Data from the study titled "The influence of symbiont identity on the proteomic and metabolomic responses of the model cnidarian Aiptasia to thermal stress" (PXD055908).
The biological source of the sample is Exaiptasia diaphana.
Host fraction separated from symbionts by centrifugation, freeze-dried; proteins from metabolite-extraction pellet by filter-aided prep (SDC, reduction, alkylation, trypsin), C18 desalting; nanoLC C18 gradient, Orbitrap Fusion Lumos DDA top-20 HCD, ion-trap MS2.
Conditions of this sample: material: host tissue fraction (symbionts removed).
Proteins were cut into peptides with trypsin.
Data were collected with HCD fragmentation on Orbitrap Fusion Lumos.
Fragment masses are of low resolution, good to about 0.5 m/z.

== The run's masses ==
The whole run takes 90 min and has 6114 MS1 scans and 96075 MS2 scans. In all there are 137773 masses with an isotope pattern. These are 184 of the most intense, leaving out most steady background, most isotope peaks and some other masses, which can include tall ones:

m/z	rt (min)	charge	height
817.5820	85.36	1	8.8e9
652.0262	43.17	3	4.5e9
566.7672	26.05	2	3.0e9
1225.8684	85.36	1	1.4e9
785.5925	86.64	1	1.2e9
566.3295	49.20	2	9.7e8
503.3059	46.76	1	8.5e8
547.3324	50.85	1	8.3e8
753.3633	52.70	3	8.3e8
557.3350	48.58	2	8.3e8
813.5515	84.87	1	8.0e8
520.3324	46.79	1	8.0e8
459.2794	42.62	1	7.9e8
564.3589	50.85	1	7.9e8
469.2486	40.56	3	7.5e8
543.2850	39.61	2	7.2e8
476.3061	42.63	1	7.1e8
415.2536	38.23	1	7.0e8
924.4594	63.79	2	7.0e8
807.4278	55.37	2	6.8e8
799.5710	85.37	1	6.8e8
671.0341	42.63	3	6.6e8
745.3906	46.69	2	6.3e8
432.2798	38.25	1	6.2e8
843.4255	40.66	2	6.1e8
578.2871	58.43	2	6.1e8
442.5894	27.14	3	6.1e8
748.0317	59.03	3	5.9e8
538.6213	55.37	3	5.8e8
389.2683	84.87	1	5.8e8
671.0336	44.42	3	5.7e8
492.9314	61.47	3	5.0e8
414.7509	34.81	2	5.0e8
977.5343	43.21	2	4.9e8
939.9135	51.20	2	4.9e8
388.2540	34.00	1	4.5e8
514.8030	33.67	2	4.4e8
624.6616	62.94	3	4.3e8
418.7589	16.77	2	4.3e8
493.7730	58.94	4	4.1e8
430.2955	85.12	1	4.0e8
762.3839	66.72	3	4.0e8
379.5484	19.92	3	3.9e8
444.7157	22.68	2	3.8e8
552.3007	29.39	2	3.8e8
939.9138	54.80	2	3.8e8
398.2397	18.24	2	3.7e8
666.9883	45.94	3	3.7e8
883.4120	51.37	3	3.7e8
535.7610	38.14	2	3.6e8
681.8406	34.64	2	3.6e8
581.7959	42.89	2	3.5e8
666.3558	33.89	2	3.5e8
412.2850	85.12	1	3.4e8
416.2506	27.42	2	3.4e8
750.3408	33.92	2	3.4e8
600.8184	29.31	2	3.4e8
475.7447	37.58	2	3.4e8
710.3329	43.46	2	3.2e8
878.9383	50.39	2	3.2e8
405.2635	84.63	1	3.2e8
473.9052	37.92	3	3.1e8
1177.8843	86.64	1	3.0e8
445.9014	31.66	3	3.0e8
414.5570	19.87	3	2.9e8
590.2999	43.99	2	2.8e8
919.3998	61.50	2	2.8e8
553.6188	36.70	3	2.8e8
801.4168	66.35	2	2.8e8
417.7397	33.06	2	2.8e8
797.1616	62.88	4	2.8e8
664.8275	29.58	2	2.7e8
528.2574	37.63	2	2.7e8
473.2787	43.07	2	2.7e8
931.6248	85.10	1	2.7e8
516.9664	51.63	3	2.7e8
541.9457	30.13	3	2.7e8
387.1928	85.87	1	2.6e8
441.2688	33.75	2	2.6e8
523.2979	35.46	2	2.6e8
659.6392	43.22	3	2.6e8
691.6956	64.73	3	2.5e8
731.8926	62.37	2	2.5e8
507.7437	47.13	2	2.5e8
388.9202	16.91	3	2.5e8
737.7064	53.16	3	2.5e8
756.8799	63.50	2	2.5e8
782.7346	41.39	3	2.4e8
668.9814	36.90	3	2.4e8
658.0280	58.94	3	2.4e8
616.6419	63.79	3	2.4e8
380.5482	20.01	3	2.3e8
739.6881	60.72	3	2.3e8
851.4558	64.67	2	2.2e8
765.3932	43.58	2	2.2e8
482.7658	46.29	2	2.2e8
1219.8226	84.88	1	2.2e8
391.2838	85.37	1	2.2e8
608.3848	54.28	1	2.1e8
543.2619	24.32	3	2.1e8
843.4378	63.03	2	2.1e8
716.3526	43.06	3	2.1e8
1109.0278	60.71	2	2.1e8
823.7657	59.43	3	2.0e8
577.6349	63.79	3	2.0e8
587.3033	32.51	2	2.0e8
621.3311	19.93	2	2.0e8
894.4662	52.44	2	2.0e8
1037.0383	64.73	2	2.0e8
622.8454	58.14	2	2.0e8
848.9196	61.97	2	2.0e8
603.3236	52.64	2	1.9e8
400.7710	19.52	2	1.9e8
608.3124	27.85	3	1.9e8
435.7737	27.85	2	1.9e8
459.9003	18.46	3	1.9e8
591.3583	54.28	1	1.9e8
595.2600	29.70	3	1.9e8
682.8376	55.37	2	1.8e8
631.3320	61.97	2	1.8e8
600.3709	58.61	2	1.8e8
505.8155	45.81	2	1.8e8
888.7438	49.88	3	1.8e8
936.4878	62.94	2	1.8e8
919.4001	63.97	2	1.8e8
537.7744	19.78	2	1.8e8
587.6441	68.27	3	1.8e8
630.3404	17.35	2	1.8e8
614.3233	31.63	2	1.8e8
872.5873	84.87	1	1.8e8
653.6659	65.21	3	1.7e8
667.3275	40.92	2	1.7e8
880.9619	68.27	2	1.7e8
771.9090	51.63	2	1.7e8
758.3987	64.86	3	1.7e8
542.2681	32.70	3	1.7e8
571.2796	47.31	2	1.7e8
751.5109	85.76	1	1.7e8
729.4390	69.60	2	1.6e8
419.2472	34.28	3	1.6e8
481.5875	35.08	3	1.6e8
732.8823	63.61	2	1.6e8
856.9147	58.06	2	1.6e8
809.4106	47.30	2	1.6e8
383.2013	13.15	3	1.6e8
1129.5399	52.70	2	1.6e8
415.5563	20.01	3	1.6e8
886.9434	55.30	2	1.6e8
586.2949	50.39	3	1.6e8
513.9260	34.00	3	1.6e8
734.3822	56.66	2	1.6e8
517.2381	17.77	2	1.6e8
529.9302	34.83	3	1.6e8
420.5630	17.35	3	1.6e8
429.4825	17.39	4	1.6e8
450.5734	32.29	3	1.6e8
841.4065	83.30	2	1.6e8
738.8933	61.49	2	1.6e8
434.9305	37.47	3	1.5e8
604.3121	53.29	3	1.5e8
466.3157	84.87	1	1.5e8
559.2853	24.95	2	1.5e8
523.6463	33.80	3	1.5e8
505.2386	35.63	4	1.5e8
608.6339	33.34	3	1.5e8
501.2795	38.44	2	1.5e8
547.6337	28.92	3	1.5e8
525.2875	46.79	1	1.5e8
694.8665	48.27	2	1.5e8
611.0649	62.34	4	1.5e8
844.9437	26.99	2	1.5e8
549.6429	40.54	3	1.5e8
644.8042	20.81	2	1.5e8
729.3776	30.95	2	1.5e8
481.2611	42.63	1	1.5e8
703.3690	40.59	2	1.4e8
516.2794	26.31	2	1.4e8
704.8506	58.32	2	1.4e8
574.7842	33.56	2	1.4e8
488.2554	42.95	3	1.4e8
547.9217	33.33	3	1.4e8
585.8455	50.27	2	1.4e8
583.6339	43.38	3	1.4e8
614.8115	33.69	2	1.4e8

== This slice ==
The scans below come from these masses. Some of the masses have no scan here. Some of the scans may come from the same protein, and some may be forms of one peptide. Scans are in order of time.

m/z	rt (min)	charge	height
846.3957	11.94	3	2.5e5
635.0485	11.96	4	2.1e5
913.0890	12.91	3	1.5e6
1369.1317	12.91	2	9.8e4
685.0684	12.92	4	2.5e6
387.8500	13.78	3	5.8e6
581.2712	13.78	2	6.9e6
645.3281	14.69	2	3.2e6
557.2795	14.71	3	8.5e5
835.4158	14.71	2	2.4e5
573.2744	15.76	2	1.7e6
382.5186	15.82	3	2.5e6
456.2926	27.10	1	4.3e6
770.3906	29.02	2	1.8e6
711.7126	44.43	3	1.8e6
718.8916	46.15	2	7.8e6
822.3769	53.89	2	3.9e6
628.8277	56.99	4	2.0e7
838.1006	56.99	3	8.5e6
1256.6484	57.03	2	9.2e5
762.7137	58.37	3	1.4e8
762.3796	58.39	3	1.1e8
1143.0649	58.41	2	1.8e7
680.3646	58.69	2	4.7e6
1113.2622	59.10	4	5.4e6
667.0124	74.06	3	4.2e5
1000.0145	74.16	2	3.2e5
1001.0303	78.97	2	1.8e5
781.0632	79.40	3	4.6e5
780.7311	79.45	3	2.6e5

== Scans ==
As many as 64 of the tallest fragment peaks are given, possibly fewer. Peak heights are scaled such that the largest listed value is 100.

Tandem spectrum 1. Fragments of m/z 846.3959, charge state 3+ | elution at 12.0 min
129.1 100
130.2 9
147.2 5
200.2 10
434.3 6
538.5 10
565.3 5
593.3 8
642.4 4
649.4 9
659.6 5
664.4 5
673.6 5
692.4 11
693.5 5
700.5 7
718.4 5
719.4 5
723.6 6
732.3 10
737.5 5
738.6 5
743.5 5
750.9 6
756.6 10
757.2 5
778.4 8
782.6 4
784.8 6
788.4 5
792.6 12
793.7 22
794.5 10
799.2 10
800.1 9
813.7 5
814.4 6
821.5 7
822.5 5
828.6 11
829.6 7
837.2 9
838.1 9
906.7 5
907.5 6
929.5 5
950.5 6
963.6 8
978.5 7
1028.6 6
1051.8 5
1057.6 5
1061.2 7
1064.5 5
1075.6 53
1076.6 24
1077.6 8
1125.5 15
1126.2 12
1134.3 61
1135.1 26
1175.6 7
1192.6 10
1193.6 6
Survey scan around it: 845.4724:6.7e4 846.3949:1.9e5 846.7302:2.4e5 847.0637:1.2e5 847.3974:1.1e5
Fragment ions: 129.1 -> y1-H2O | 147.2 -> y1 | 434.3 -> y4 | 538.5 -> y10^2 or b15-H2O^3 | 593.3 -> y11-H2O^2 | 649.4 -> y6 | 732.3 -> b13^2 | 756.6 -> y20^3 | 778.4 -> y7 | 788.4 -> y14^2 | 799.2 -> y21^3 | 907.5 -> y8 | 963.6 -> y17^2 | 978.5 -> y9 | 1075.6 -> y10 | 1076.6 -> y10 M+1 | 1125.5 -> y20-NH3^2 or y20-H2O^2 | 1134.3 -> y20^2
Ranked matches:
1. AAKPDENHVEENKPAEESQSAEK [very high, 99%]
Source protein: Failed axon connections protein (A0A913XQ18)

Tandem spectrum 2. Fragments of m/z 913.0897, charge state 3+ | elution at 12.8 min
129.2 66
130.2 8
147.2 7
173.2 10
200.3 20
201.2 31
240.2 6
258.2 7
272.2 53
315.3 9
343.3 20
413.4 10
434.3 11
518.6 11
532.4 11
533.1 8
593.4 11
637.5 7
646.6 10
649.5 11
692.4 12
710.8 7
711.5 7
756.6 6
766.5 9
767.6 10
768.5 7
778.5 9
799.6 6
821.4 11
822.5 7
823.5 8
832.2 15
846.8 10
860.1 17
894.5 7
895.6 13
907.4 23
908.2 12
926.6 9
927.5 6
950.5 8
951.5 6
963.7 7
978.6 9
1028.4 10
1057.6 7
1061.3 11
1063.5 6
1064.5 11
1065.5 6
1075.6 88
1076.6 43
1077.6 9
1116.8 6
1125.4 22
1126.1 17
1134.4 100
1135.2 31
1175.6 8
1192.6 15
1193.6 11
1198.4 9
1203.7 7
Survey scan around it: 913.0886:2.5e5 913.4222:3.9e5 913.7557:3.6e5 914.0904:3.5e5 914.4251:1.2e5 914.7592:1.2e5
Against scan 1, this peptide measures about 200.08 Da heavier. Shared peaks include scan 1's y4, y6, y7, y9, y10, y17^2, y20^2 and y20^3. Moved by the same mass, divided by the ion's charge: scan 1's b13^2 to 832.2 (b15^2 here).
Fragment ions: 129.2 -> y1-H2O | 147.2 -> y1 | 173.2 -> a2 | 201.2 -> b2 | 258.2 -> y2-H2O | 272.2 -> b3 | 315.3 -> a4 | 343.3 -> b4 | 434.3 -> y4 | 532.4 -> b10^2 | 637.5 -> b12-H2O^2 | 646.6 -> b12^2 | 649.5 -> y6 | 756.6 -> y20^3 | 778.5 -> y7 | 832.2 -> b15^2 | 846.8 -> y23^3 | 926.6 -> b9 | 927.5 -> b9 M+1 | 963.7 -> y17^2 | 978.6 -> y9 | 1028.4 -> y18^2 | 1057.6 -> y10-H2O | 1063.5 -> b10 | 1075.6 -> y10 | 1076.6 -> y10 M+1 | 1134.4 -> y20^2 | 1198.4 -> y21^2 | 1203.7 -> y11
Ranked matches:
1. AEAAKPDENHVEENKPAEESQSAEK [very high, 99%]
Source protein: Failed axon connections protein (A0A913XQ18)

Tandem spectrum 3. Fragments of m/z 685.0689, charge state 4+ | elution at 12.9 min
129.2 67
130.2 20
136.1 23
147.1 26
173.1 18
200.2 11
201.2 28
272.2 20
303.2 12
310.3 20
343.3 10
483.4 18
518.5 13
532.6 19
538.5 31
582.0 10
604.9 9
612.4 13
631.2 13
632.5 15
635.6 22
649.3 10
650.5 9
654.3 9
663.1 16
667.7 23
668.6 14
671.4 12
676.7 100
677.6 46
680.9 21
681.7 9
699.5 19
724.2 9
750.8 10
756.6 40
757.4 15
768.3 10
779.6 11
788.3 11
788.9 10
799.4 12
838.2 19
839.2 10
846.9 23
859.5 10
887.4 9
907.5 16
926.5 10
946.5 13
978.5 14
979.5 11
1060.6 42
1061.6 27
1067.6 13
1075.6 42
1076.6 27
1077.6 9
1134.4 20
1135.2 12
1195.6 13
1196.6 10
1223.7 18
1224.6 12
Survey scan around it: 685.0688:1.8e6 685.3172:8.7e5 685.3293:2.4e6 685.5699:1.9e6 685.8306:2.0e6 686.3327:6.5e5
The same neutral mass as scan 2, in a different charge state and at about the same time. The peaks in common include that scan's b9, b10^2, y1, y6, y9, y10, y20^2 and y20^3.
Fragment ions: 129.2 -> y1-H2O | 147.1 -> y1 | 173.1 -> a2 | 201.2 -> b2 | 272.2 -> b3 | 343.3 -> b4 | 532.6 -> b10^2 | 538.5 -> y10^2 | 582.0 -> b11^2 | 604.9 -> y16^3 | 649.3 -> y6 | 654.3 -> b18^3 | 680.9 -> parent-H2O^4 | 724.2 -> y13^2 or y19^3 | 756.6 -> y20^3 | 768.3 -> b14^2 | 788.3 -> y14^2 | 799.4 -> y21^3 | 838.2 -> y15^2 | 907.5 -> y8 | 926.5 -> b9 | 978.5 -> y9 | 979.5 -> y9 M+1 | 1075.6 -> y10 | 1076.6 -> y10 M+1 | 1134.4 -> y20^2
Ranked matches:
1. AEAAKPDENHVEENKPAEESQSAEK [very high, 99%]
Source protein: Failed axon connections protein (A0A913XQ18)

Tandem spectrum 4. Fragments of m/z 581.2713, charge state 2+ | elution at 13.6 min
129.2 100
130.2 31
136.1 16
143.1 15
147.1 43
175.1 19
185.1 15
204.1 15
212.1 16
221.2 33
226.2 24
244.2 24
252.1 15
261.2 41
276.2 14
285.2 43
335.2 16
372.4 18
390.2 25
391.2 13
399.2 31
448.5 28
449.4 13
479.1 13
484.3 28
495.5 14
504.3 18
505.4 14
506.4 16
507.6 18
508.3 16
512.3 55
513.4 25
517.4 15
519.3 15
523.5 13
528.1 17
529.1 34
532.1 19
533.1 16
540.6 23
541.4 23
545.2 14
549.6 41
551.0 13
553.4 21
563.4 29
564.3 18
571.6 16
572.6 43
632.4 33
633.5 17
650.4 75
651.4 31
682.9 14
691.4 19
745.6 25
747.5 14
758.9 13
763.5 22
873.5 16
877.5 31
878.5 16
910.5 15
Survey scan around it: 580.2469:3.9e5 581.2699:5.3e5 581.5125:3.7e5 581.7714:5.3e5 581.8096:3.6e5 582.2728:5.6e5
Fragment ions: 129.2 -> y1-H2O | 136.1 -> Imm-Y | 147.1 -> y1 | 244.2 -> y2-NH3 | 261.2 -> y2 | 285.2 -> b2 | 390.2 -> y3 | 399.2 -> b3 | 484.3 -> a4 | 512.3 -> b4 | 513.4 -> b4 M+1 | 553.4 -> y4 | 572.6 -> parent-H2O^2 | 650.4 -> y5 | 651.4 -> y5 M+1 | 763.5 -> y6 | 877.5 -> y7 | 878.5 -> y7 M+1
Ranked matches:
1. M(ox)HNIPYENK [very high, 99%]
Source protein: Failed axon connections protein (A0A913XQ18)

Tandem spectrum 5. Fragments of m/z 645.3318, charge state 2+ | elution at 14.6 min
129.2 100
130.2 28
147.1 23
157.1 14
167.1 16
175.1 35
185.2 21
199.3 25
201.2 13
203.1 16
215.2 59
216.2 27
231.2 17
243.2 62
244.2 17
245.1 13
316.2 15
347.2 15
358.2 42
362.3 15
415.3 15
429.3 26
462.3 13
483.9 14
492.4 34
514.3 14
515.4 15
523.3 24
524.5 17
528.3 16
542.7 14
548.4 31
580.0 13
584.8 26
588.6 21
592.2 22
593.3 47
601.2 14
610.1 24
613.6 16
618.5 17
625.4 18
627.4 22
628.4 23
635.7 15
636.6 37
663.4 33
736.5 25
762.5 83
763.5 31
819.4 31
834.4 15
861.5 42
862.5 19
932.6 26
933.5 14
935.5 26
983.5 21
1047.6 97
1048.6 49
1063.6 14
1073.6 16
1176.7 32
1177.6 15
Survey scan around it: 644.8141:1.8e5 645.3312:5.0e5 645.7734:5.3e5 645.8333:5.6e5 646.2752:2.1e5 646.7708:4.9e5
Fragment ions: 129.2 -> y1-H2O | 147.1 -> y1 | 215.2 -> a2 | 243.2 -> b2 | 358.2 -> b3 | 362.3 -> y3 | 429.3 -> b4 | 528.3 -> b5 | 548.4 -> y5 | 627.4 -> b6 | 636.6 -> parent-H2O^2 | 663.4 -> y6 | 762.5 -> y7 | 763.5 -> y7 M+1 | 861.5 -> y8 | 862.5 -> y8 M+1 | 932.6 -> y9 | 933.5 -> y9 M+1 | 1047.6 -> y10 | 1048.6 -> y10 M+1 | 1176.7 -> y11 | 1177.6 -> y11 M+1
Ranked matches:
1. IEDAVVDGESKK [very high, 99%]
Source protein: Failed axon connections protein (A0A913XQ18)

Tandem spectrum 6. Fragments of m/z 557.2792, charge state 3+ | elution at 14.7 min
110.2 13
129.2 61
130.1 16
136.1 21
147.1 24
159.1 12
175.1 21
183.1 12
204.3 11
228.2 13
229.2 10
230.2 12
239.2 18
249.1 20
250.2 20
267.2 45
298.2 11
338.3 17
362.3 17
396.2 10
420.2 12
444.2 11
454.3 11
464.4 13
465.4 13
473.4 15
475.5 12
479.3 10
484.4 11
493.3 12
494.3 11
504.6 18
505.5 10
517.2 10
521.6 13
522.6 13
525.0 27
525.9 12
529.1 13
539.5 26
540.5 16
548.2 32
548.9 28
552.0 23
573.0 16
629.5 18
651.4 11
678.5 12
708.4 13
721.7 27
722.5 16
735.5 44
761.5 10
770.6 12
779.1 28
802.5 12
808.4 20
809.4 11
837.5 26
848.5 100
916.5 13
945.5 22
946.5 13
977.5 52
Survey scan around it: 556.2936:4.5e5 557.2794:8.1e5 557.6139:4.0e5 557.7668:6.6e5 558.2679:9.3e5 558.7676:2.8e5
Fragment ions: 110.2 -> Imm-H | 175.1 -> y1 | 228.2 -> b2 | 267.2 -> y4^2 | 473.4 -> y8^2 | 475.5 -> b9^2 | 573.0 -> y10^2 | 629.5 -> y11^2 | 779.1 -> y14^2 | 808.4 -> y7 | 809.4 -> y7 M+1 | 945.5 -> y8 | 946.5 -> y8 M+1
Ranked matches:
1. INNALAQHSTSETQR [very high, 99%]
Source protein: Enhancer of mRNA-decapping protein 4 (A0A913YNN4)

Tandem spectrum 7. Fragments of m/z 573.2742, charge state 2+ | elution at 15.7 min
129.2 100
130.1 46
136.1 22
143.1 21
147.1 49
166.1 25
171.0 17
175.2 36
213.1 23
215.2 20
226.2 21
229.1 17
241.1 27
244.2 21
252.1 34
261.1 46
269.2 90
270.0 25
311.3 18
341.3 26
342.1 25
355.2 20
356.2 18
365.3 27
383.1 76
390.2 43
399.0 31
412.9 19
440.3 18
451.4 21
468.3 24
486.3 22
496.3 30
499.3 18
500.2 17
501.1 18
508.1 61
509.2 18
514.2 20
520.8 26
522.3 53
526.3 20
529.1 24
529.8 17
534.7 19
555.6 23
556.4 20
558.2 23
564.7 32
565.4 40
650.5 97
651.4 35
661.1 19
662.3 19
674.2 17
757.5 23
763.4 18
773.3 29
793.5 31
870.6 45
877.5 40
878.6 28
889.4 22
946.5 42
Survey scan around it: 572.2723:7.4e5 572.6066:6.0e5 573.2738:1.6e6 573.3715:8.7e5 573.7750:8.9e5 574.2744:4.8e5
Relative to scan 4, the neutral mass is about 15.99 Da lighter. The peaks in common include that scan's y1, y2, y3, y5, y6 and y7. Shifted by that mass: that scan's b2 to 269.2, b3 to 383.1, b4 to 496.3.
Fragment ions: 129.2 -> y1-H2O | 136.1 -> Imm-Y | 147.1 -> y1 | 241.1 -> a2 | 244.2 -> y2-NH3 | 261.1 -> y2 | 269.2 -> b2 | 355.2 -> a3 | 365.3 -> b3-H2O | 383.1 -> b3 | 390.2 -> y3 | 496.3 -> b4 | 508.1 -> y8^2 | 564.7 -> parent-H2O^2 | 650.5 -> y5 | 651.4 -> y5 M+1 | 763.4 -> y6 | 877.5 -> y7 | 878.6 -> y7 M+1
Ranked matches:
1. MHNIPYENK [very high, 99%]
Source protein: Failed axon connections protein (A0A913XQ18)

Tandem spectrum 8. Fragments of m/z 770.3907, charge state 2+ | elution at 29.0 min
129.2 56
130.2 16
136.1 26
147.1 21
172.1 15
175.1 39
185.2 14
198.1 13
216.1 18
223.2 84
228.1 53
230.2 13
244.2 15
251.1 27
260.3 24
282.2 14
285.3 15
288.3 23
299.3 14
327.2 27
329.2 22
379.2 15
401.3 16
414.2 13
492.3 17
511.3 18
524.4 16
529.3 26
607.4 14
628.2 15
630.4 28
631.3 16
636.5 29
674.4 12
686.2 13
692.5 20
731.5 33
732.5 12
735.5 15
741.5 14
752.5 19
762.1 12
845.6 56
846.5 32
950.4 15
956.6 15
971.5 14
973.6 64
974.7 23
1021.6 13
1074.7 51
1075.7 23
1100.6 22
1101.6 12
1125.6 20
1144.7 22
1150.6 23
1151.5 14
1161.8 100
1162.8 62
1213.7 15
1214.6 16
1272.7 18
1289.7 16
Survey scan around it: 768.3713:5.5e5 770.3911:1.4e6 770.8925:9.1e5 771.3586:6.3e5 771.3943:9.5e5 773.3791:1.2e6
Fragment ions: 136.1 -> Imm-Y | 175.1 -> y1 | 223.2 -> a2 | 251.1 -> b2 | 288.3 -> y2 | 379.2 -> b3 | 401.3 -> y3 | 511.3 -> y4-H2O | 529.3 -> y4 | 630.4 -> y5 | 731.5 -> y6 | 732.5 -> y6 M+1 | 845.6 -> y7 | 846.5 -> y7 M+1 | 973.6 -> y8 | 974.7 -> y8 M+1 | 1074.7 -> y9 | 1075.7 -> y9 M+1 | 1161.8 -> y10 | 1162.8 -> y10 M+1 | 1272.7 -> y11-NH3 | 1289.7 -> y11
Ranked matches:
1. SYQSTQNTTQLLR [very high, 99%]
Source protein: Enhancer of mRNA-decapping protein 4 (A0A913YNN4)

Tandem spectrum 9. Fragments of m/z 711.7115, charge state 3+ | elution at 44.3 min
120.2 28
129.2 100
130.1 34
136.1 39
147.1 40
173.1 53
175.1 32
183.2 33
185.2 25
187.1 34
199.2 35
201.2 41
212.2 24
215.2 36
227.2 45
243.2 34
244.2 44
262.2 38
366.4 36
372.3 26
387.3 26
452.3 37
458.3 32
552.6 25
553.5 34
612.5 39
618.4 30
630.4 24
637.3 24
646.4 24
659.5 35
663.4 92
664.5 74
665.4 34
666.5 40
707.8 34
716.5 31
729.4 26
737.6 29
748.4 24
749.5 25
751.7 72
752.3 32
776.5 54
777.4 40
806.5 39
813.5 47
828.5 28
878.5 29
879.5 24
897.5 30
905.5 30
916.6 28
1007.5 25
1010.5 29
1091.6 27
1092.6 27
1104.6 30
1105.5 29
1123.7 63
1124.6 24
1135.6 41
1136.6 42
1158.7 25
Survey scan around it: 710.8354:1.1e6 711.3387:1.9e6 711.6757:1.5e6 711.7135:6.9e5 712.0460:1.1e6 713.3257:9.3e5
Fragment ions: 175.1 -> y1 | 187.1 -> a2 | 215.2 -> b2 | 612.5 -> y6 | 666.5 -> b7 | 737.6 -> b8 | 813.5 -> y8 | 897.5 -> b9 | 1010.5 -> b10 | 1123.7 -> y11 | 1124.6 -> y11 M+1
Ranked matches:
1. TLHSGAVAC(cam)IPNVSNPVAVAR [high, 90%]
Source protein: Asparaginase (A0A913XMH0)

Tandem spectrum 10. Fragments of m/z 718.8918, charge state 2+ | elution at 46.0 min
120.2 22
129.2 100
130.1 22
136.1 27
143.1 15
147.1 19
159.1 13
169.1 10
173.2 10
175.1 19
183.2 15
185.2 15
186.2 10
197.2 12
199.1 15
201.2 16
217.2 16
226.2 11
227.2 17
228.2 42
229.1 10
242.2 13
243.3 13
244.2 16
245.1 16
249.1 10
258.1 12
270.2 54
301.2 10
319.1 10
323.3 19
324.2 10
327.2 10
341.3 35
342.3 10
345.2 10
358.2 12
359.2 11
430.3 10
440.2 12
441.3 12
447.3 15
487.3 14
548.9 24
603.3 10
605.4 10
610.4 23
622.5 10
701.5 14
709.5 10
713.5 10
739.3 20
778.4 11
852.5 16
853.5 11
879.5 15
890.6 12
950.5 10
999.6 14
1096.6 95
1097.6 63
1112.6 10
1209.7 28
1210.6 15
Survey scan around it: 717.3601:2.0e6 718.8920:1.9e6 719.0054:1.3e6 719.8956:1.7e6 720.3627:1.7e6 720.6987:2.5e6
Fragment ions: 120.2 -> Imm-F | 129.2 -> y1-H2O | 136.1 -> Imm-Y | 147.1 -> y1 | 228.2 -> b2 | 244.2 -> y2-H2O | 301.2 -> y3-H2O | 319.1 -> y3 | 323.3 -> b3-H2O | 341.3 -> b3 | 447.3 -> y4 | 548.9 -> y9^2 | 605.4 -> y10^2 | 610.4 -> y5 | 739.3 -> y6 | 852.5 -> y7 | 853.5 -> y7 M+1 | 999.6 -> y8 | 1096.6 -> y9 | 1097.6 -> y9 M+1 | 1209.7 -> y10 | 1210.6 -> y10 M+1
Ranked matches:
1. VKLPFIEYQGDK [very high, 99%]
Source protein: Failed axon connections protein (A0A913XQ18)

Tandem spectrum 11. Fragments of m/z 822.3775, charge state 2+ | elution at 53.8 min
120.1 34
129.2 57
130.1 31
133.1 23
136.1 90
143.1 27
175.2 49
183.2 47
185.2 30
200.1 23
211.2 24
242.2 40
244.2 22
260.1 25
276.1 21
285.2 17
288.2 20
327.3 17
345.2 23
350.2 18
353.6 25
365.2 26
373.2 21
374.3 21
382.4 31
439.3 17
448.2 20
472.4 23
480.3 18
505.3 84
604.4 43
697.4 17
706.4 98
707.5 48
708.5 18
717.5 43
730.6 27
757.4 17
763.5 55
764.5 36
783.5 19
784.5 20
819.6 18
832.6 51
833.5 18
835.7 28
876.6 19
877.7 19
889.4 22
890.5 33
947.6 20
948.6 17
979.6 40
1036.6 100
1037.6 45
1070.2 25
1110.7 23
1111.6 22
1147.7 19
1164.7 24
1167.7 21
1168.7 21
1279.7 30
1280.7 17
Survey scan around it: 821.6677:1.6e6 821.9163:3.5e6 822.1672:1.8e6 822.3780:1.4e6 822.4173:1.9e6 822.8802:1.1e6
Fragment ions: 175.2 -> y1 | 365.2 -> b3 | 448.2 -> y4 | 480.3 -> b4 | 505.3 -> y5 | 604.4 -> y6 | 717.5 -> y7 | 832.6 -> y8 | 833.5 -> y8 M+1 | 979.6 -> y9 | 1036.6 -> y10 | 1037.6 -> y10 M+1 | 1147.7 -> y11-NH3 | 1164.7 -> y11 | 1279.7 -> y12 | 1280.7 -> y12 M+1
Ranked matches:
1. FGC(cam)DQGFDLVGSSVR [very high, 99%]
Source protein: Uncharacterized protein (A0A913YVC2)

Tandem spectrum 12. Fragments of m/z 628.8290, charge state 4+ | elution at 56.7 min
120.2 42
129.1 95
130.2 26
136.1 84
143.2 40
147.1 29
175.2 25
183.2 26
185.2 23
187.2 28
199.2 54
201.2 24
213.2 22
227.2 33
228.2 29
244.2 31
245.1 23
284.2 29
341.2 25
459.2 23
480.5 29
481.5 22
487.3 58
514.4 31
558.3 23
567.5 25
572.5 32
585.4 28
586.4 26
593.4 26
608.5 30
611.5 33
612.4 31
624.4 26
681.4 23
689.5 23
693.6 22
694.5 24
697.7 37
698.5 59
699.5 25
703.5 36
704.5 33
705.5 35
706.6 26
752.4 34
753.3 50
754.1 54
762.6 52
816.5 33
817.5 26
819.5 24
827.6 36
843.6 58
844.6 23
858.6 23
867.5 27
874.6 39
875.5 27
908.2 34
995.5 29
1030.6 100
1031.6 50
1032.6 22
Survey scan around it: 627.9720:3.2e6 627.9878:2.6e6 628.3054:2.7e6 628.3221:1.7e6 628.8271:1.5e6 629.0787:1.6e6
Fragment ions: 120.2 -> Imm-F | 129.1 -> y1-H2O | 136.1 -> Imm-Y | 147.1 -> y1 | 341.2 -> b3 or y5^2 | 567.5 -> y4 or b5-H2O | 585.4 -> b5 | 681.4 -> y5 | 697.7 -> y12^2 | 752.4 -> y6 | 827.6 -> b7 | 843.6 -> y14^2 | 867.5 -> y7 | 908.2 -> y15^2 | 995.5 -> y8
Ranked matches:
1. VKLPFIEYQGDKVQDANFC(cam)IK [very high, 99%]
Source protein: Failed axon connections protein (A0A913XQ18)

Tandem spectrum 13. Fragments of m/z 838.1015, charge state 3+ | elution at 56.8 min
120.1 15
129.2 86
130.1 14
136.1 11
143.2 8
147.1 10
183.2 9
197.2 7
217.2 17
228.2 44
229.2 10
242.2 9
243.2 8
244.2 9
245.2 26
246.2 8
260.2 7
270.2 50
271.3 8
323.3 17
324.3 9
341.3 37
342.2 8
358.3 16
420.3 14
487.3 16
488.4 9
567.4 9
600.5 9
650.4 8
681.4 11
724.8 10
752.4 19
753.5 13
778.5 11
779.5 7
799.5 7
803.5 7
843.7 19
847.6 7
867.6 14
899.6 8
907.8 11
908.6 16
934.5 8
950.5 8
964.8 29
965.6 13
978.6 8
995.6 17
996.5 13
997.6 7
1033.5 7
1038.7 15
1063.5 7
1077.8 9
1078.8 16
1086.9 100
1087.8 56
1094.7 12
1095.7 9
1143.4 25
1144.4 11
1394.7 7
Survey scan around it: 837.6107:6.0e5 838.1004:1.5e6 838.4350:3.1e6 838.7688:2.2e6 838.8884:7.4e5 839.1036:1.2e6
Same neutral mass as scan 12, at another charge and at about the same time. The peaks in common include scan 12's y1, y5, y6, y7, y8 and y14^2.
Fragment ions: 120.1 -> Imm-F | 129.2 -> y1-H2O | 136.1 -> Imm-Y | 147.1 -> y1 | 228.2 -> b2 | 242.2 -> y2-H2O | 260.2 -> y2 | 323.3 -> b3-H2O | 341.3 -> b3 | 420.3 -> y3 | 567.4 -> y4 | 681.4 -> y5 | 724.8 -> y18^3 | 752.4 -> y6 | 843.7 -> y14^2 | 867.6 -> y7 | 907.8 -> b16-H2O^2 or y15^2 | 964.8 -> y16^2 or b17-H2O^2 | 978.6 -> y8-NH3 | 995.6 -> y8 | 996.5 -> y8 M+1 | 1086.9 -> y18^2 | 1094.7 -> y9 | 1095.7 -> y9 M+1 | 1143.4 -> y19^2 | 1394.7 -> y12
Ranked matches:
1. VKLPFIEYQGDKVQDANFC(cam)IK [very high, 99%]
Source protein: Failed axon connections protein (A0A913XQ18)

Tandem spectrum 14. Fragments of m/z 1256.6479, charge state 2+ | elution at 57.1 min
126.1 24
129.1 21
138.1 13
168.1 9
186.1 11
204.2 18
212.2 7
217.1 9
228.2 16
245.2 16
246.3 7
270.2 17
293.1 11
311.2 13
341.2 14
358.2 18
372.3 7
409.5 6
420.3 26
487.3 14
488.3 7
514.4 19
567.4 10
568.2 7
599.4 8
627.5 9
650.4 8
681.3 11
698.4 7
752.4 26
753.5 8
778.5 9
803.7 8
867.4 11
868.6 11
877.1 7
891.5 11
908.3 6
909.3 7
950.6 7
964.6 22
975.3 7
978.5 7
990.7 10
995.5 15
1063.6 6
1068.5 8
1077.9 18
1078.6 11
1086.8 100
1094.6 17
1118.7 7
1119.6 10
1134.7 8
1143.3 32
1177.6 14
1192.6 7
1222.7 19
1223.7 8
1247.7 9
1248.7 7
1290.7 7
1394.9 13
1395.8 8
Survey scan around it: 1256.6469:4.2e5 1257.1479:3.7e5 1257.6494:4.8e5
The same neutral mass as scan 13, in a different charge state and at about the same time. The peaks in common include scan 13's y5, y6, y7, y8, y9, y12, y18^2 and y19^2.
Fragment ions: 129.1 -> y1-H2O | 228.2 -> b2 | 341.2 -> b3 | 420.3 -> y3 | 567.4 -> y4 or b5-H2O | 681.3 -> y5 | 752.4 -> y6 | 753.5 -> y6 M+1 | 867.4 -> y7 | 978.5 -> y8-NH3 | 990.7 -> b8 | 995.5 -> y8 | 1086.8 -> y18^2 | 1094.6 -> y9 | 1118.7 -> b9 | 1143.3 -> y19^2 | 1222.7 -> y10 | 1223.7 -> y10 M+1 | 1247.7 -> parent-H2O^2 | 1290.7 -> b11 | 1394.9 -> y12 | 1395.8 -> y12 M+1
Ranked matches:
1. VKLPFIEYQGDKVQDANFC(cam)IK [very high, 99%]
Source protein: Failed axon connections protein (A0A913XQ18)

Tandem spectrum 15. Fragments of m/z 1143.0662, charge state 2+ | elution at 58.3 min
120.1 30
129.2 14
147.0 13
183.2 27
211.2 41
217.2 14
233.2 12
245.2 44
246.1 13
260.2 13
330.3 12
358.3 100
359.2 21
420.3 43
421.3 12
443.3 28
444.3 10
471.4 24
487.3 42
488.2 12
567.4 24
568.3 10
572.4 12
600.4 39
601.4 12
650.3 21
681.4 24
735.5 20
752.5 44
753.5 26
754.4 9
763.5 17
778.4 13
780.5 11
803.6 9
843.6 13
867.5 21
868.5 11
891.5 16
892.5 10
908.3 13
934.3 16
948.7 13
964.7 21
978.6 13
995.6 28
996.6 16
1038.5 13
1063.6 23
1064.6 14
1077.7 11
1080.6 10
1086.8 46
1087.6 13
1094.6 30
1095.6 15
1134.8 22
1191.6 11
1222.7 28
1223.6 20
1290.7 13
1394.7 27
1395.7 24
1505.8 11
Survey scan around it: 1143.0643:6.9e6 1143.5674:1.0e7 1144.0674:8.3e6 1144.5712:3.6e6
Relative to scan 14, this peptide measures about 227.16 Da lighter. The peaks in common include scan 14's y5, y6, y7, y8, y9, y10, y12 and y18^2. Shifted by that mass: scan 14's b8 to 763.5 (b6 here), b9 to 891.5 (b7 here), b11 to 1063.6 (b9 here).
Fragment ions: 120.1 -> Imm-F | 129.2 -> y1-H2O | 147.0 -> y1 | 183.2 -> a2 | 211.2 -> b2 | 260.2 -> y2 | 330.3 -> a3 | 358.3 -> b3 | 359.2 -> b3 M+1 | 420.3 -> y3 | 421.3 -> y3 M+1 | 443.3 -> a4 | 471.4 -> b4 | 567.4 -> y4 | 568.3 -> y4 M+1 | 572.4 -> a5 | 600.4 -> b5 | 601.4 -> b5 M+1 | 681.4 -> y5 | 735.5 -> a6 or y6-NH3 | 752.5 -> y6 | 753.5 -> y6 M+1 | 763.5 -> b6 | 843.6 -> y14^2 | 867.5 -> y7 | 868.5 -> y7 M+1 | 891.5 -> b7 | 892.5 -> b7 M+1 | 908.3 -> y15^2 | 948.7 -> b8 | 964.7 -> y16^2 | 978.6 -> y8-NH3 | 995.6 -> y8 | 996.6 -> y8 M+1 | 1063.6 -> b9 | 1064.6 -> b9 M+1 | 1086.8 -> y18^2 | 1094.6 -> y9 | 1095.6 -> y9 M+1 | 1191.6 -> b10 | 1222.7 -> y10 | 1223.6 -> y10 M+1 | 1290.7 -> b11 | 1394.7 -> y12 | 1395.7 -> y12 M+1 | 1505.8 -> y13-NH3
Ranked matches:
1. LPFIEYQGDKVQDANFC(cam)IK [very high, 99%]
Source protein: Failed axon connections protein (A0A913XQ18)

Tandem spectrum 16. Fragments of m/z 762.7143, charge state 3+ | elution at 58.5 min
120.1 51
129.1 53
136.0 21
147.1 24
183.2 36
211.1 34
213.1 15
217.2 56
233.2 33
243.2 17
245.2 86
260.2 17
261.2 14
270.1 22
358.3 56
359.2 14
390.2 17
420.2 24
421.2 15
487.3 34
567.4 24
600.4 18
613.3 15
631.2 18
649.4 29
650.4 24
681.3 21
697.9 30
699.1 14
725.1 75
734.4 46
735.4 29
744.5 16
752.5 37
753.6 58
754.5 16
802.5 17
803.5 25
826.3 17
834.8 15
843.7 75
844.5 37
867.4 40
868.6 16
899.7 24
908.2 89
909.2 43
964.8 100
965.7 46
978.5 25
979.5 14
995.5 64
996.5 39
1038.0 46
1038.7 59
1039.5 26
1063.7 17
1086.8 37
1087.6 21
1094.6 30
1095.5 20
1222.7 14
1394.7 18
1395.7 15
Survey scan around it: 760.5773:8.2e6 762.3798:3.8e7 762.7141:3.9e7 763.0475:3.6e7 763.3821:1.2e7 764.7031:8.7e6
Fragment ions: 120.1 -> Imm-F | 129.1 -> y1-H2O | 136.0 -> Imm-Y | 147.1 -> y1 | 183.2 -> a2 | 211.1 -> b2 | 243.2 -> y2-NH3 | 260.2 -> y2 | 358.3 -> b3 | 359.2 -> b3 M+1 | 420.2 -> y3 | 567.4 -> y4 | 600.4 -> b5 | 681.3 -> y5 | 697.9 -> y12^2 | 725.1 -> y18^3 | 734.4 -> y6-H2O | 752.5 -> y6 | 843.7 -> y14^2 | 867.4 -> y7 | 868.6 -> y7 M+1 | 908.2 -> y15^2 | 964.8 -> y16^2 | 978.5 -> y8-NH3 | 979.5 -> y8-NH3 M+1 | 995.5 -> y8 | 996.5 -> y8 M+1 | 1038.0 -> y17^2 | 1063.7 -> b9 | 1086.8 -> y18^2 | 1094.6 -> y9 | 1095.5 -> y9 M+1 | 1222.7 -> y10 | 1394.7 -> y12 | 1395.7 -> y12 M+1
Ranked matches:
1. LPFIEYQGDKVQDANFC(cam)IK as its M+1 isotope [very high, 99%]
Source protein: Failed axon connections protein (A0A913XQ18)

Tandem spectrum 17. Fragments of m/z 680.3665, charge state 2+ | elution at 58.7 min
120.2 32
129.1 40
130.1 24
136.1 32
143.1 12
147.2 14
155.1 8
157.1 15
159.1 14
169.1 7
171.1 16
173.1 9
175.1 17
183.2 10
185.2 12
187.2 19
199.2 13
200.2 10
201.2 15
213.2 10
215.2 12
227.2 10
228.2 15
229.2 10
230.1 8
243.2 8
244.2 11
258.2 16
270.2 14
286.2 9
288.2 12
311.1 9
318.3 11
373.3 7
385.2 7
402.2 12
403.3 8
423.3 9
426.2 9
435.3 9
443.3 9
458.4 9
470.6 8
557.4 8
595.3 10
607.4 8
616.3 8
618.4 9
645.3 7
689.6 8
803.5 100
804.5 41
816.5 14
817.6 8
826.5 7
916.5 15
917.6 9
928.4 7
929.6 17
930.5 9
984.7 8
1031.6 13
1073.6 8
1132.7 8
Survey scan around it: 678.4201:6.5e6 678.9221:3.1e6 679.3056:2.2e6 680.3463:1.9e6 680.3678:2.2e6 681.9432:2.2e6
Fragment ions: 120.2 -> Imm-F | 129.1 -> a2 | 157.1 -> b2 | 175.1 -> y1 | 228.2 -> b3 | 270.2 -> y2-H2O | 288.2 -> y2 | 311.1 -> b4-H2O | 402.2 -> y7^2 | 426.2 -> b5-H2O | 435.3 -> y3 | 557.4 -> b6 | 607.4 -> y5 | 803.5 -> y7 | 804.5 -> y7 M+1 | 916.5 -> y8 | 917.6 -> y8 M+1 | 1031.6 -> y9 | 1132.7 -> y10
Ranked matches:
1. GVATDIPVGDFIR [very high, 99%]
Source protein: Band 7 domain-containing protein (A0A913X7P1)

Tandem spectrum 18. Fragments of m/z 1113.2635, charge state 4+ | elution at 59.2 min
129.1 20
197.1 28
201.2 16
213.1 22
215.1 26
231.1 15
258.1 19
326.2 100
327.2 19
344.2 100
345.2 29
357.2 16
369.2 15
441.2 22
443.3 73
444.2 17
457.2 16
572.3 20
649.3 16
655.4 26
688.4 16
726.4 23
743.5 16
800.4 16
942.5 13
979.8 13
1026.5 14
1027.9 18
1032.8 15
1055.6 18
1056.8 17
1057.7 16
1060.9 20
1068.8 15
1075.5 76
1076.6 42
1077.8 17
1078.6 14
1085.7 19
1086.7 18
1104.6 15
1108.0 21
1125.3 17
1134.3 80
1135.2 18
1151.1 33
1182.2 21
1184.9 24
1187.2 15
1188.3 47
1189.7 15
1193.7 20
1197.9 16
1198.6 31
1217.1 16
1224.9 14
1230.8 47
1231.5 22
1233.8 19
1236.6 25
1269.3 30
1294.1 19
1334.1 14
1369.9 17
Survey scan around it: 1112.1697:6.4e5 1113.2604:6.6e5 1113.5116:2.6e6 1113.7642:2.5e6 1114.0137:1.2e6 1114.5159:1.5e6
Relative to scan 2, the neutral mass is about 1712.78 Da heavier. The peaks in common include scan 2's y6, y10 and y20^2.
Fragment ions: 129.1 -> y1-H2O | 197.1 -> b2-H2O | 215.1 -> b2 | 258.1 -> y2-H2O | 326.2 -> b3-H2O | 344.2 -> b3 | 443.3 -> b4 | 444.2 -> b4 M+1 | 572.3 -> b5 | 649.3 -> y6 | 655.4 -> b6-H2O | 726.4 -> b7-H2O | 1075.5 -> y10 | 1076.6 -> y10 M+1 | 1085.7 -> y19^2 | 1108.0 -> y30^3 | 1134.3 -> y20^2 | 1151.1 -> y31^3 | 1182.2 -> b32^3 | 1193.7 -> y32^3 | 1233.8 -> y22^2 | 1236.6 -> y33^3 | 1269.3 -> y23^2
Ranked matches:
1. (ac)-ATEVETAQQEVQEVEAEAAKPDENHVEENKPAEESQSAEK [high, 90%]
Source protein: Failed axon connections protein (A0A913XQ18)

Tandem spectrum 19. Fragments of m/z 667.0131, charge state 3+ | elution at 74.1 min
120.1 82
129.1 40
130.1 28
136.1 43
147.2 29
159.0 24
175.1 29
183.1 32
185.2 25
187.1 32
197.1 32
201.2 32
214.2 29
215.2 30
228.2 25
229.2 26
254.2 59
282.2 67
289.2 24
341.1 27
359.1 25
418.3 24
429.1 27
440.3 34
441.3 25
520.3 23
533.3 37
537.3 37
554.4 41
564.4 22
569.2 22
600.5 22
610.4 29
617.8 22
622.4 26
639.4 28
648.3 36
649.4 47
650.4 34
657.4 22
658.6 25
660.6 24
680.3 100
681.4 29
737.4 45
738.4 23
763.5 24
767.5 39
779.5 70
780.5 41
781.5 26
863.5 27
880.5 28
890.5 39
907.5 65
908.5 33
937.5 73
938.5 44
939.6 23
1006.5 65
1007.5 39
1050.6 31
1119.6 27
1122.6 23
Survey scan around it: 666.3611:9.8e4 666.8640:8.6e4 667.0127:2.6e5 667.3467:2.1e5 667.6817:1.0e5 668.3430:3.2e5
Fragment ions: 120.1 -> Imm-F | 175.1 -> y1 | 197.1 -> b2-NH3 | 214.2 -> b2 | 289.2 -> y2 | 418.3 -> y3 | 533.3 -> y4 | 660.6 -> b12^2 | 680.3 -> y5 | 681.4 -> y5 M+1 | 767.5 -> b7 | 779.5 -> y6 | 780.5 -> y6 M+1 | 863.5 -> b8-NH3 | 880.5 -> b8 | 907.5 -> y7 | 908.5 -> y7 M+1 | 1006.5 -> y8 | 1007.5 -> y8 M+1 | 1119.6 -> y9
Ranked matches:
1. VNPLDNNLLVQVFDENR [very high, 99%]
Source protein: E3 ubiquitin-protein ligase (A0A913Y6Y3)

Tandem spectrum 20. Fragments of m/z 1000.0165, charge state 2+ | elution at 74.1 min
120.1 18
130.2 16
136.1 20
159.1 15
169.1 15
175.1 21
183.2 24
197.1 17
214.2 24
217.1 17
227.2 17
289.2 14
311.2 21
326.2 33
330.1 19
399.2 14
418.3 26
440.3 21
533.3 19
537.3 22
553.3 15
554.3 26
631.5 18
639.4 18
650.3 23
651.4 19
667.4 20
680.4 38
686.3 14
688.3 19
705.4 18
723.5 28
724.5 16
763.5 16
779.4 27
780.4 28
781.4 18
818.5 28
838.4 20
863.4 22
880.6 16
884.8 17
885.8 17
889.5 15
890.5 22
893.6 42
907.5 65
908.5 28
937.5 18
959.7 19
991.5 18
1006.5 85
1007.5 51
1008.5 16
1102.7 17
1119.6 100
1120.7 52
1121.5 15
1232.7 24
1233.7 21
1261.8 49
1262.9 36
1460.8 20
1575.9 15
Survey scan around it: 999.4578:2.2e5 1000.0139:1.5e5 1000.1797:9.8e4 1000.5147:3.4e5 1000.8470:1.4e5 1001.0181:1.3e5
Same neutral mass as scan 19, in a different charge state and at about the same time. Shared peaks include scan 19's y2, y3, y4, y5, y6, y7, y8 and y9.
Fragment ions: 120.1 -> Imm-F | 175.1 -> y1 | 197.1 -> b2-NH3 | 214.2 -> b2 | 289.2 -> y2 | 311.2 -> b3 | 418.3 -> y3 | 533.3 -> y4 | 680.4 -> y5 | 779.4 -> y6 | 863.4 -> b8-NH3 | 880.6 -> b8 | 889.5 -> y7-H2O | 890.5 -> y7-NH3 | 893.6 -> y15^2 | 907.5 -> y7 | 908.5 -> y7 M+1 | 1006.5 -> y8 | 1007.5 -> y8 M+1 | 1119.6 -> y9 | 1120.7 -> y9 M+1 | 1232.7 -> y10 | 1233.7 -> y10 M+1 | 1460.8 -> y12 | 1575.9 -> y13
Ranked matches:
1. VNPLDNNLLVQVFDENR [very high, 99%]
Source protein: E3 ubiquitin-protein ligase (A0A913Y6Y3)

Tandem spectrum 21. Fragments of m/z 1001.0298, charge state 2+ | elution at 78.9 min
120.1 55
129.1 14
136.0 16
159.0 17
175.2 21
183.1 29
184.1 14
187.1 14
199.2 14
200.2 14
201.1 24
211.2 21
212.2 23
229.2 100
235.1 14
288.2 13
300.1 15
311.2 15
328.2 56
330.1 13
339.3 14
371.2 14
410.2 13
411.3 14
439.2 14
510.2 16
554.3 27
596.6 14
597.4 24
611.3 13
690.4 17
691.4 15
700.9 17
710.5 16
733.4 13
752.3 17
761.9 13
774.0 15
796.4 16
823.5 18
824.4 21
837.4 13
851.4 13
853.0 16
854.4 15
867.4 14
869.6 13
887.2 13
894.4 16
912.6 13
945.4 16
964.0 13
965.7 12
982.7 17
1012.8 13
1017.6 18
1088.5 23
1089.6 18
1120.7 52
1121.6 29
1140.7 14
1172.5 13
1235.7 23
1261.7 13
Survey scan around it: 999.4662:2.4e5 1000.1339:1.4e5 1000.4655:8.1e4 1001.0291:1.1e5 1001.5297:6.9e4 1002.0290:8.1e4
Fragment ions: 120.1 -> Imm-F | 129.1 -> y1-H2O | 201.1 -> a2 | 211.2 -> b2-H2O | 212.2 -> b2-NH3 | 229.2 -> b2 | 300.1 -> a3 | 311.2 -> b3-NH3 | 328.2 -> b3 | 510.2 -> y4 | 597.4 -> y5 | 710.5 -> y6 | 823.5 -> y7 | 887.2 -> y16^2 | 1120.7 -> y10 | 1121.6 -> y10 M+1 | 1235.7 -> y11
Ranked matches:
1. NNVPILDDPTVLISEFSK [high, 90%]
Source protein: Asparaginase (A0A913XMH0)

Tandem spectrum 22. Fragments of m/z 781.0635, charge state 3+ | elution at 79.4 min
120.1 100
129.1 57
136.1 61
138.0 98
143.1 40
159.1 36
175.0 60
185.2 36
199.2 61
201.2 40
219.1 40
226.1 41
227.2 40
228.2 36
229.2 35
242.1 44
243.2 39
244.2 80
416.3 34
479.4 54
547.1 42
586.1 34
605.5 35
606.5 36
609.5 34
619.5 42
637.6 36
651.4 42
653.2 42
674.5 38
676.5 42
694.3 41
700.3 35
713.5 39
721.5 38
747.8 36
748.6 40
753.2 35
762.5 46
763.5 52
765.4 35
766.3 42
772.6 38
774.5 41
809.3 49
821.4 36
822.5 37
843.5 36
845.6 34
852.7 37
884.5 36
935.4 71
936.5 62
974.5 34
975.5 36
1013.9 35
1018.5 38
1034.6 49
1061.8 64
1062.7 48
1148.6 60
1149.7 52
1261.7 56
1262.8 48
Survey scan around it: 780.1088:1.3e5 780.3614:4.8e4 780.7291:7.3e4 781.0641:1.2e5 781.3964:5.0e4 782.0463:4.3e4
Fragment ions: 136.1 -> Imm-Y | 175.0 -> y1 | 219.1 -> b2 | 416.3 -> y3 | 822.5 -> y6 | 852.7 -> y14^2 | 935.4 -> y7 | 974.5 -> y16^2 | 1034.6 -> y8 | 1061.8 -> y18^2 | 1148.6 -> y9 | 1149.7 -> y9 M+1 | 1261.7 -> y10 | 1262.8 -> y10 M+1
Ranked matches:
1. AM(ox)SSDESLEILNVLENYIKR as its M+1 isotope [very high, 99%]
Source protein: Protein Njmu-R1 (A0A913XA32)

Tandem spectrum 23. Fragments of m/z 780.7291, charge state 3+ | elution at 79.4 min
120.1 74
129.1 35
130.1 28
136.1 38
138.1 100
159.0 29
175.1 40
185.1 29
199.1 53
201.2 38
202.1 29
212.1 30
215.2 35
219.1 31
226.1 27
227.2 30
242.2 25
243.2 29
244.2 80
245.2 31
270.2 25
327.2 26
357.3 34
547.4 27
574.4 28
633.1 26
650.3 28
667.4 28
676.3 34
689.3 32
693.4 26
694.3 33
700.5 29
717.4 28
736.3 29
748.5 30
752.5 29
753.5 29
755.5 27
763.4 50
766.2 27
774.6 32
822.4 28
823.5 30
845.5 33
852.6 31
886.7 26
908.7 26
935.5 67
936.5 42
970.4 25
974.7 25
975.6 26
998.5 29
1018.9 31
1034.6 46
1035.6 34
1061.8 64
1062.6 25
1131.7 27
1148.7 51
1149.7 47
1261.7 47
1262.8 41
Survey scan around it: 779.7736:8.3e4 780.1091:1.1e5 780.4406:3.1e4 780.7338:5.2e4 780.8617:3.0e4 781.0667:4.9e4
Fragment ions: 136.1 -> Imm-Y | 175.1 -> y1 | 219.1 -> b2 | 650.3 -> y16^3 | 693.4 -> y5 | 694.3 -> b13-H2O^2 | 752.5 -> y12^2 | 822.4 -> y6 | 852.6 -> y14^2 | 935.5 -> y7 | 936.5 -> y7 M+1 | 974.7 -> y16^2 | 1034.6 -> y8 | 1035.6 -> y8 M+1 | 1061.8 -> y18^2 | 1131.7 -> y9-NH3 | 1148.7 -> y9 | 1149.7 -> y9 M+1 | 1261.7 -> y10 | 1262.8 -> y10 M+1
Ranked matches:
1. AM(ox)SSDESLEILNVLENYIKR [very high, 99%]
Source protein: Protein Njmu-R1 (A0A913XA32)

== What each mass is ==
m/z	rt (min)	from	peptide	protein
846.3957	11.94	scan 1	AAKPDENHVEENKPAEESQSAEK	Failed axon connections protein (A0A913XQ18)
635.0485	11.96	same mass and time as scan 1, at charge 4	AAKPDENHVEENKPAEESQSAEK	Failed axon connections protein (A0A913XQ18)
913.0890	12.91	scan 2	AEAAKPDENHVEENKPAEESQSAEK	Failed axon connections protein (A0A913XQ18)
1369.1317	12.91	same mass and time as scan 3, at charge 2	AEAAKPDENHVEENKPAEESQSAEK	Failed axon connections protein (A0A913XQ18)
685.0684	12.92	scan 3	AEAAKPDENHVEENKPAEESQSAEK	Failed axon connections protein (A0A913XQ18)
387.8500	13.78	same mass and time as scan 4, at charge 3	M(ox)HNIPYENK	Failed axon connections protein (A0A913XQ18)
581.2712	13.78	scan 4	M(ox)HNIPYENK	Failed axon connections protein (A0A913XQ18)
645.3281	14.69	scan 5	IEDAVVDGESKK	Failed axon connections protein (A0A913XQ18)
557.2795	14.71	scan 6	INNALAQHSTSETQR	Enhancer of mRNA-decapping protein 4 (A0A913YNN4)
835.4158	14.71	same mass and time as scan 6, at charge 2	INNALAQHSTSETQR	Enhancer of mRNA-decapping protein 4 (A0A913YNN4)
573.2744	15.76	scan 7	MHNIPYENK	Failed axon connections protein (A0A913XQ18)
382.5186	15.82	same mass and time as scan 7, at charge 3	MHNIPYENK	Failed axon connections protein (A0A913XQ18)
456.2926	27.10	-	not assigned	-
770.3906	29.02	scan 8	SYQSTQNTTQLLR	Enhancer of mRNA-decapping protein 4 (A0A913YNN4)
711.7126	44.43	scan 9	TLHSGAVAC(cam)IPNVSNPVAVAR	Asparaginase (A0A913XMH0)
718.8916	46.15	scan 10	VKLPFIEYQGDK	Failed axon connections protein (A0A913XQ18)
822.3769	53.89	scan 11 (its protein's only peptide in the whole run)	FGC(cam)DQGFDLVGSSVR	Uncharacterized protein (A0A913YVC2) (rests on one peptide)
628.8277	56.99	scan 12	VKLPFIEYQGDKVQDANFC(cam)IK	Failed axon connections protein (A0A913XQ18)
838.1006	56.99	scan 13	VKLPFIEYQGDKVQDANFC(cam)IK	Failed axon connections protein (A0A913XQ18)
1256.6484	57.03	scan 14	VKLPFIEYQGDKVQDANFC(cam)IK	Failed axon connections protein (A0A913XQ18)
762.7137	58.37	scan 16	LPFIEYQGDKVQDANFC(cam)IK as its M+1 isotope	Failed axon connections protein (A0A913XQ18)
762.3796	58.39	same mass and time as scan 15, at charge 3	LPFIEYQGDKVQDANFC(cam)IK	Failed axon connections protein (A0A913XQ18)
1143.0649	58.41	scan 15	LPFIEYQGDKVQDANFC(cam)IK	Failed axon connections protein (A0A913XQ18)
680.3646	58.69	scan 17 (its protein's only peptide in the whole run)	GVATDIPVGDFIR	Band 7 domain-containing protein (A0A913X7P1) (rests on one peptide)
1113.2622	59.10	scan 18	(ac)-ATEVETAQQEVQEVEAEAAKPDENHVEENKPAEESQSAEK	Failed axon connections protein (A0A913XQ18)
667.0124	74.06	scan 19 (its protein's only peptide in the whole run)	VNPLDNNLLVQVFDENR	E3 ubiquitin-protein ligase (A0A913Y6Y3) (rests on one peptide)
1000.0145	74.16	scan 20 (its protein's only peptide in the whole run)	VNPLDNNLLVQVFDENR	E3 ubiquitin-protein ligase (A0A913Y6Y3) (rests on one peptide)
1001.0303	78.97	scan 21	NNVPILDDPTVLISEFSK	Asparaginase (A0A913XMH0)
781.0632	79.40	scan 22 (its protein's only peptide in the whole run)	AM(ox)SSDESLEILNVLENYIKR as its M+1 isotope	Protein Njmu-R1 (A0A913XA32) (rests on one peptide)
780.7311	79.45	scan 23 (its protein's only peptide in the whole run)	AM(ox)SSDESLEILNVLENYIKR	Protein Njmu-R1 (A0A913XA32) (rests on one peptide)

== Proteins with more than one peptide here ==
- Scans 1, 2, 3, 4, 5, 7, 10, 12, 13, 14, 15, 16 and 18: 8 peptides of Failed axon connections protein (A0A913XQ18). These scans cover residues 2-53, 90-98 and 108-128 of its 399 residues.
- Scans 6 and 8: 2 peptides of Enhancer of mRNA-decapping protein 4 (A0A913YNN4). These scans cover residues 924-936 and 946-960 of its 1372 residues.
- Scans 9 and 21: 2 peptides of Asparaginase (A0A913XMH0). These scans cover residues 100-120 and 143-160 of its 348 residues.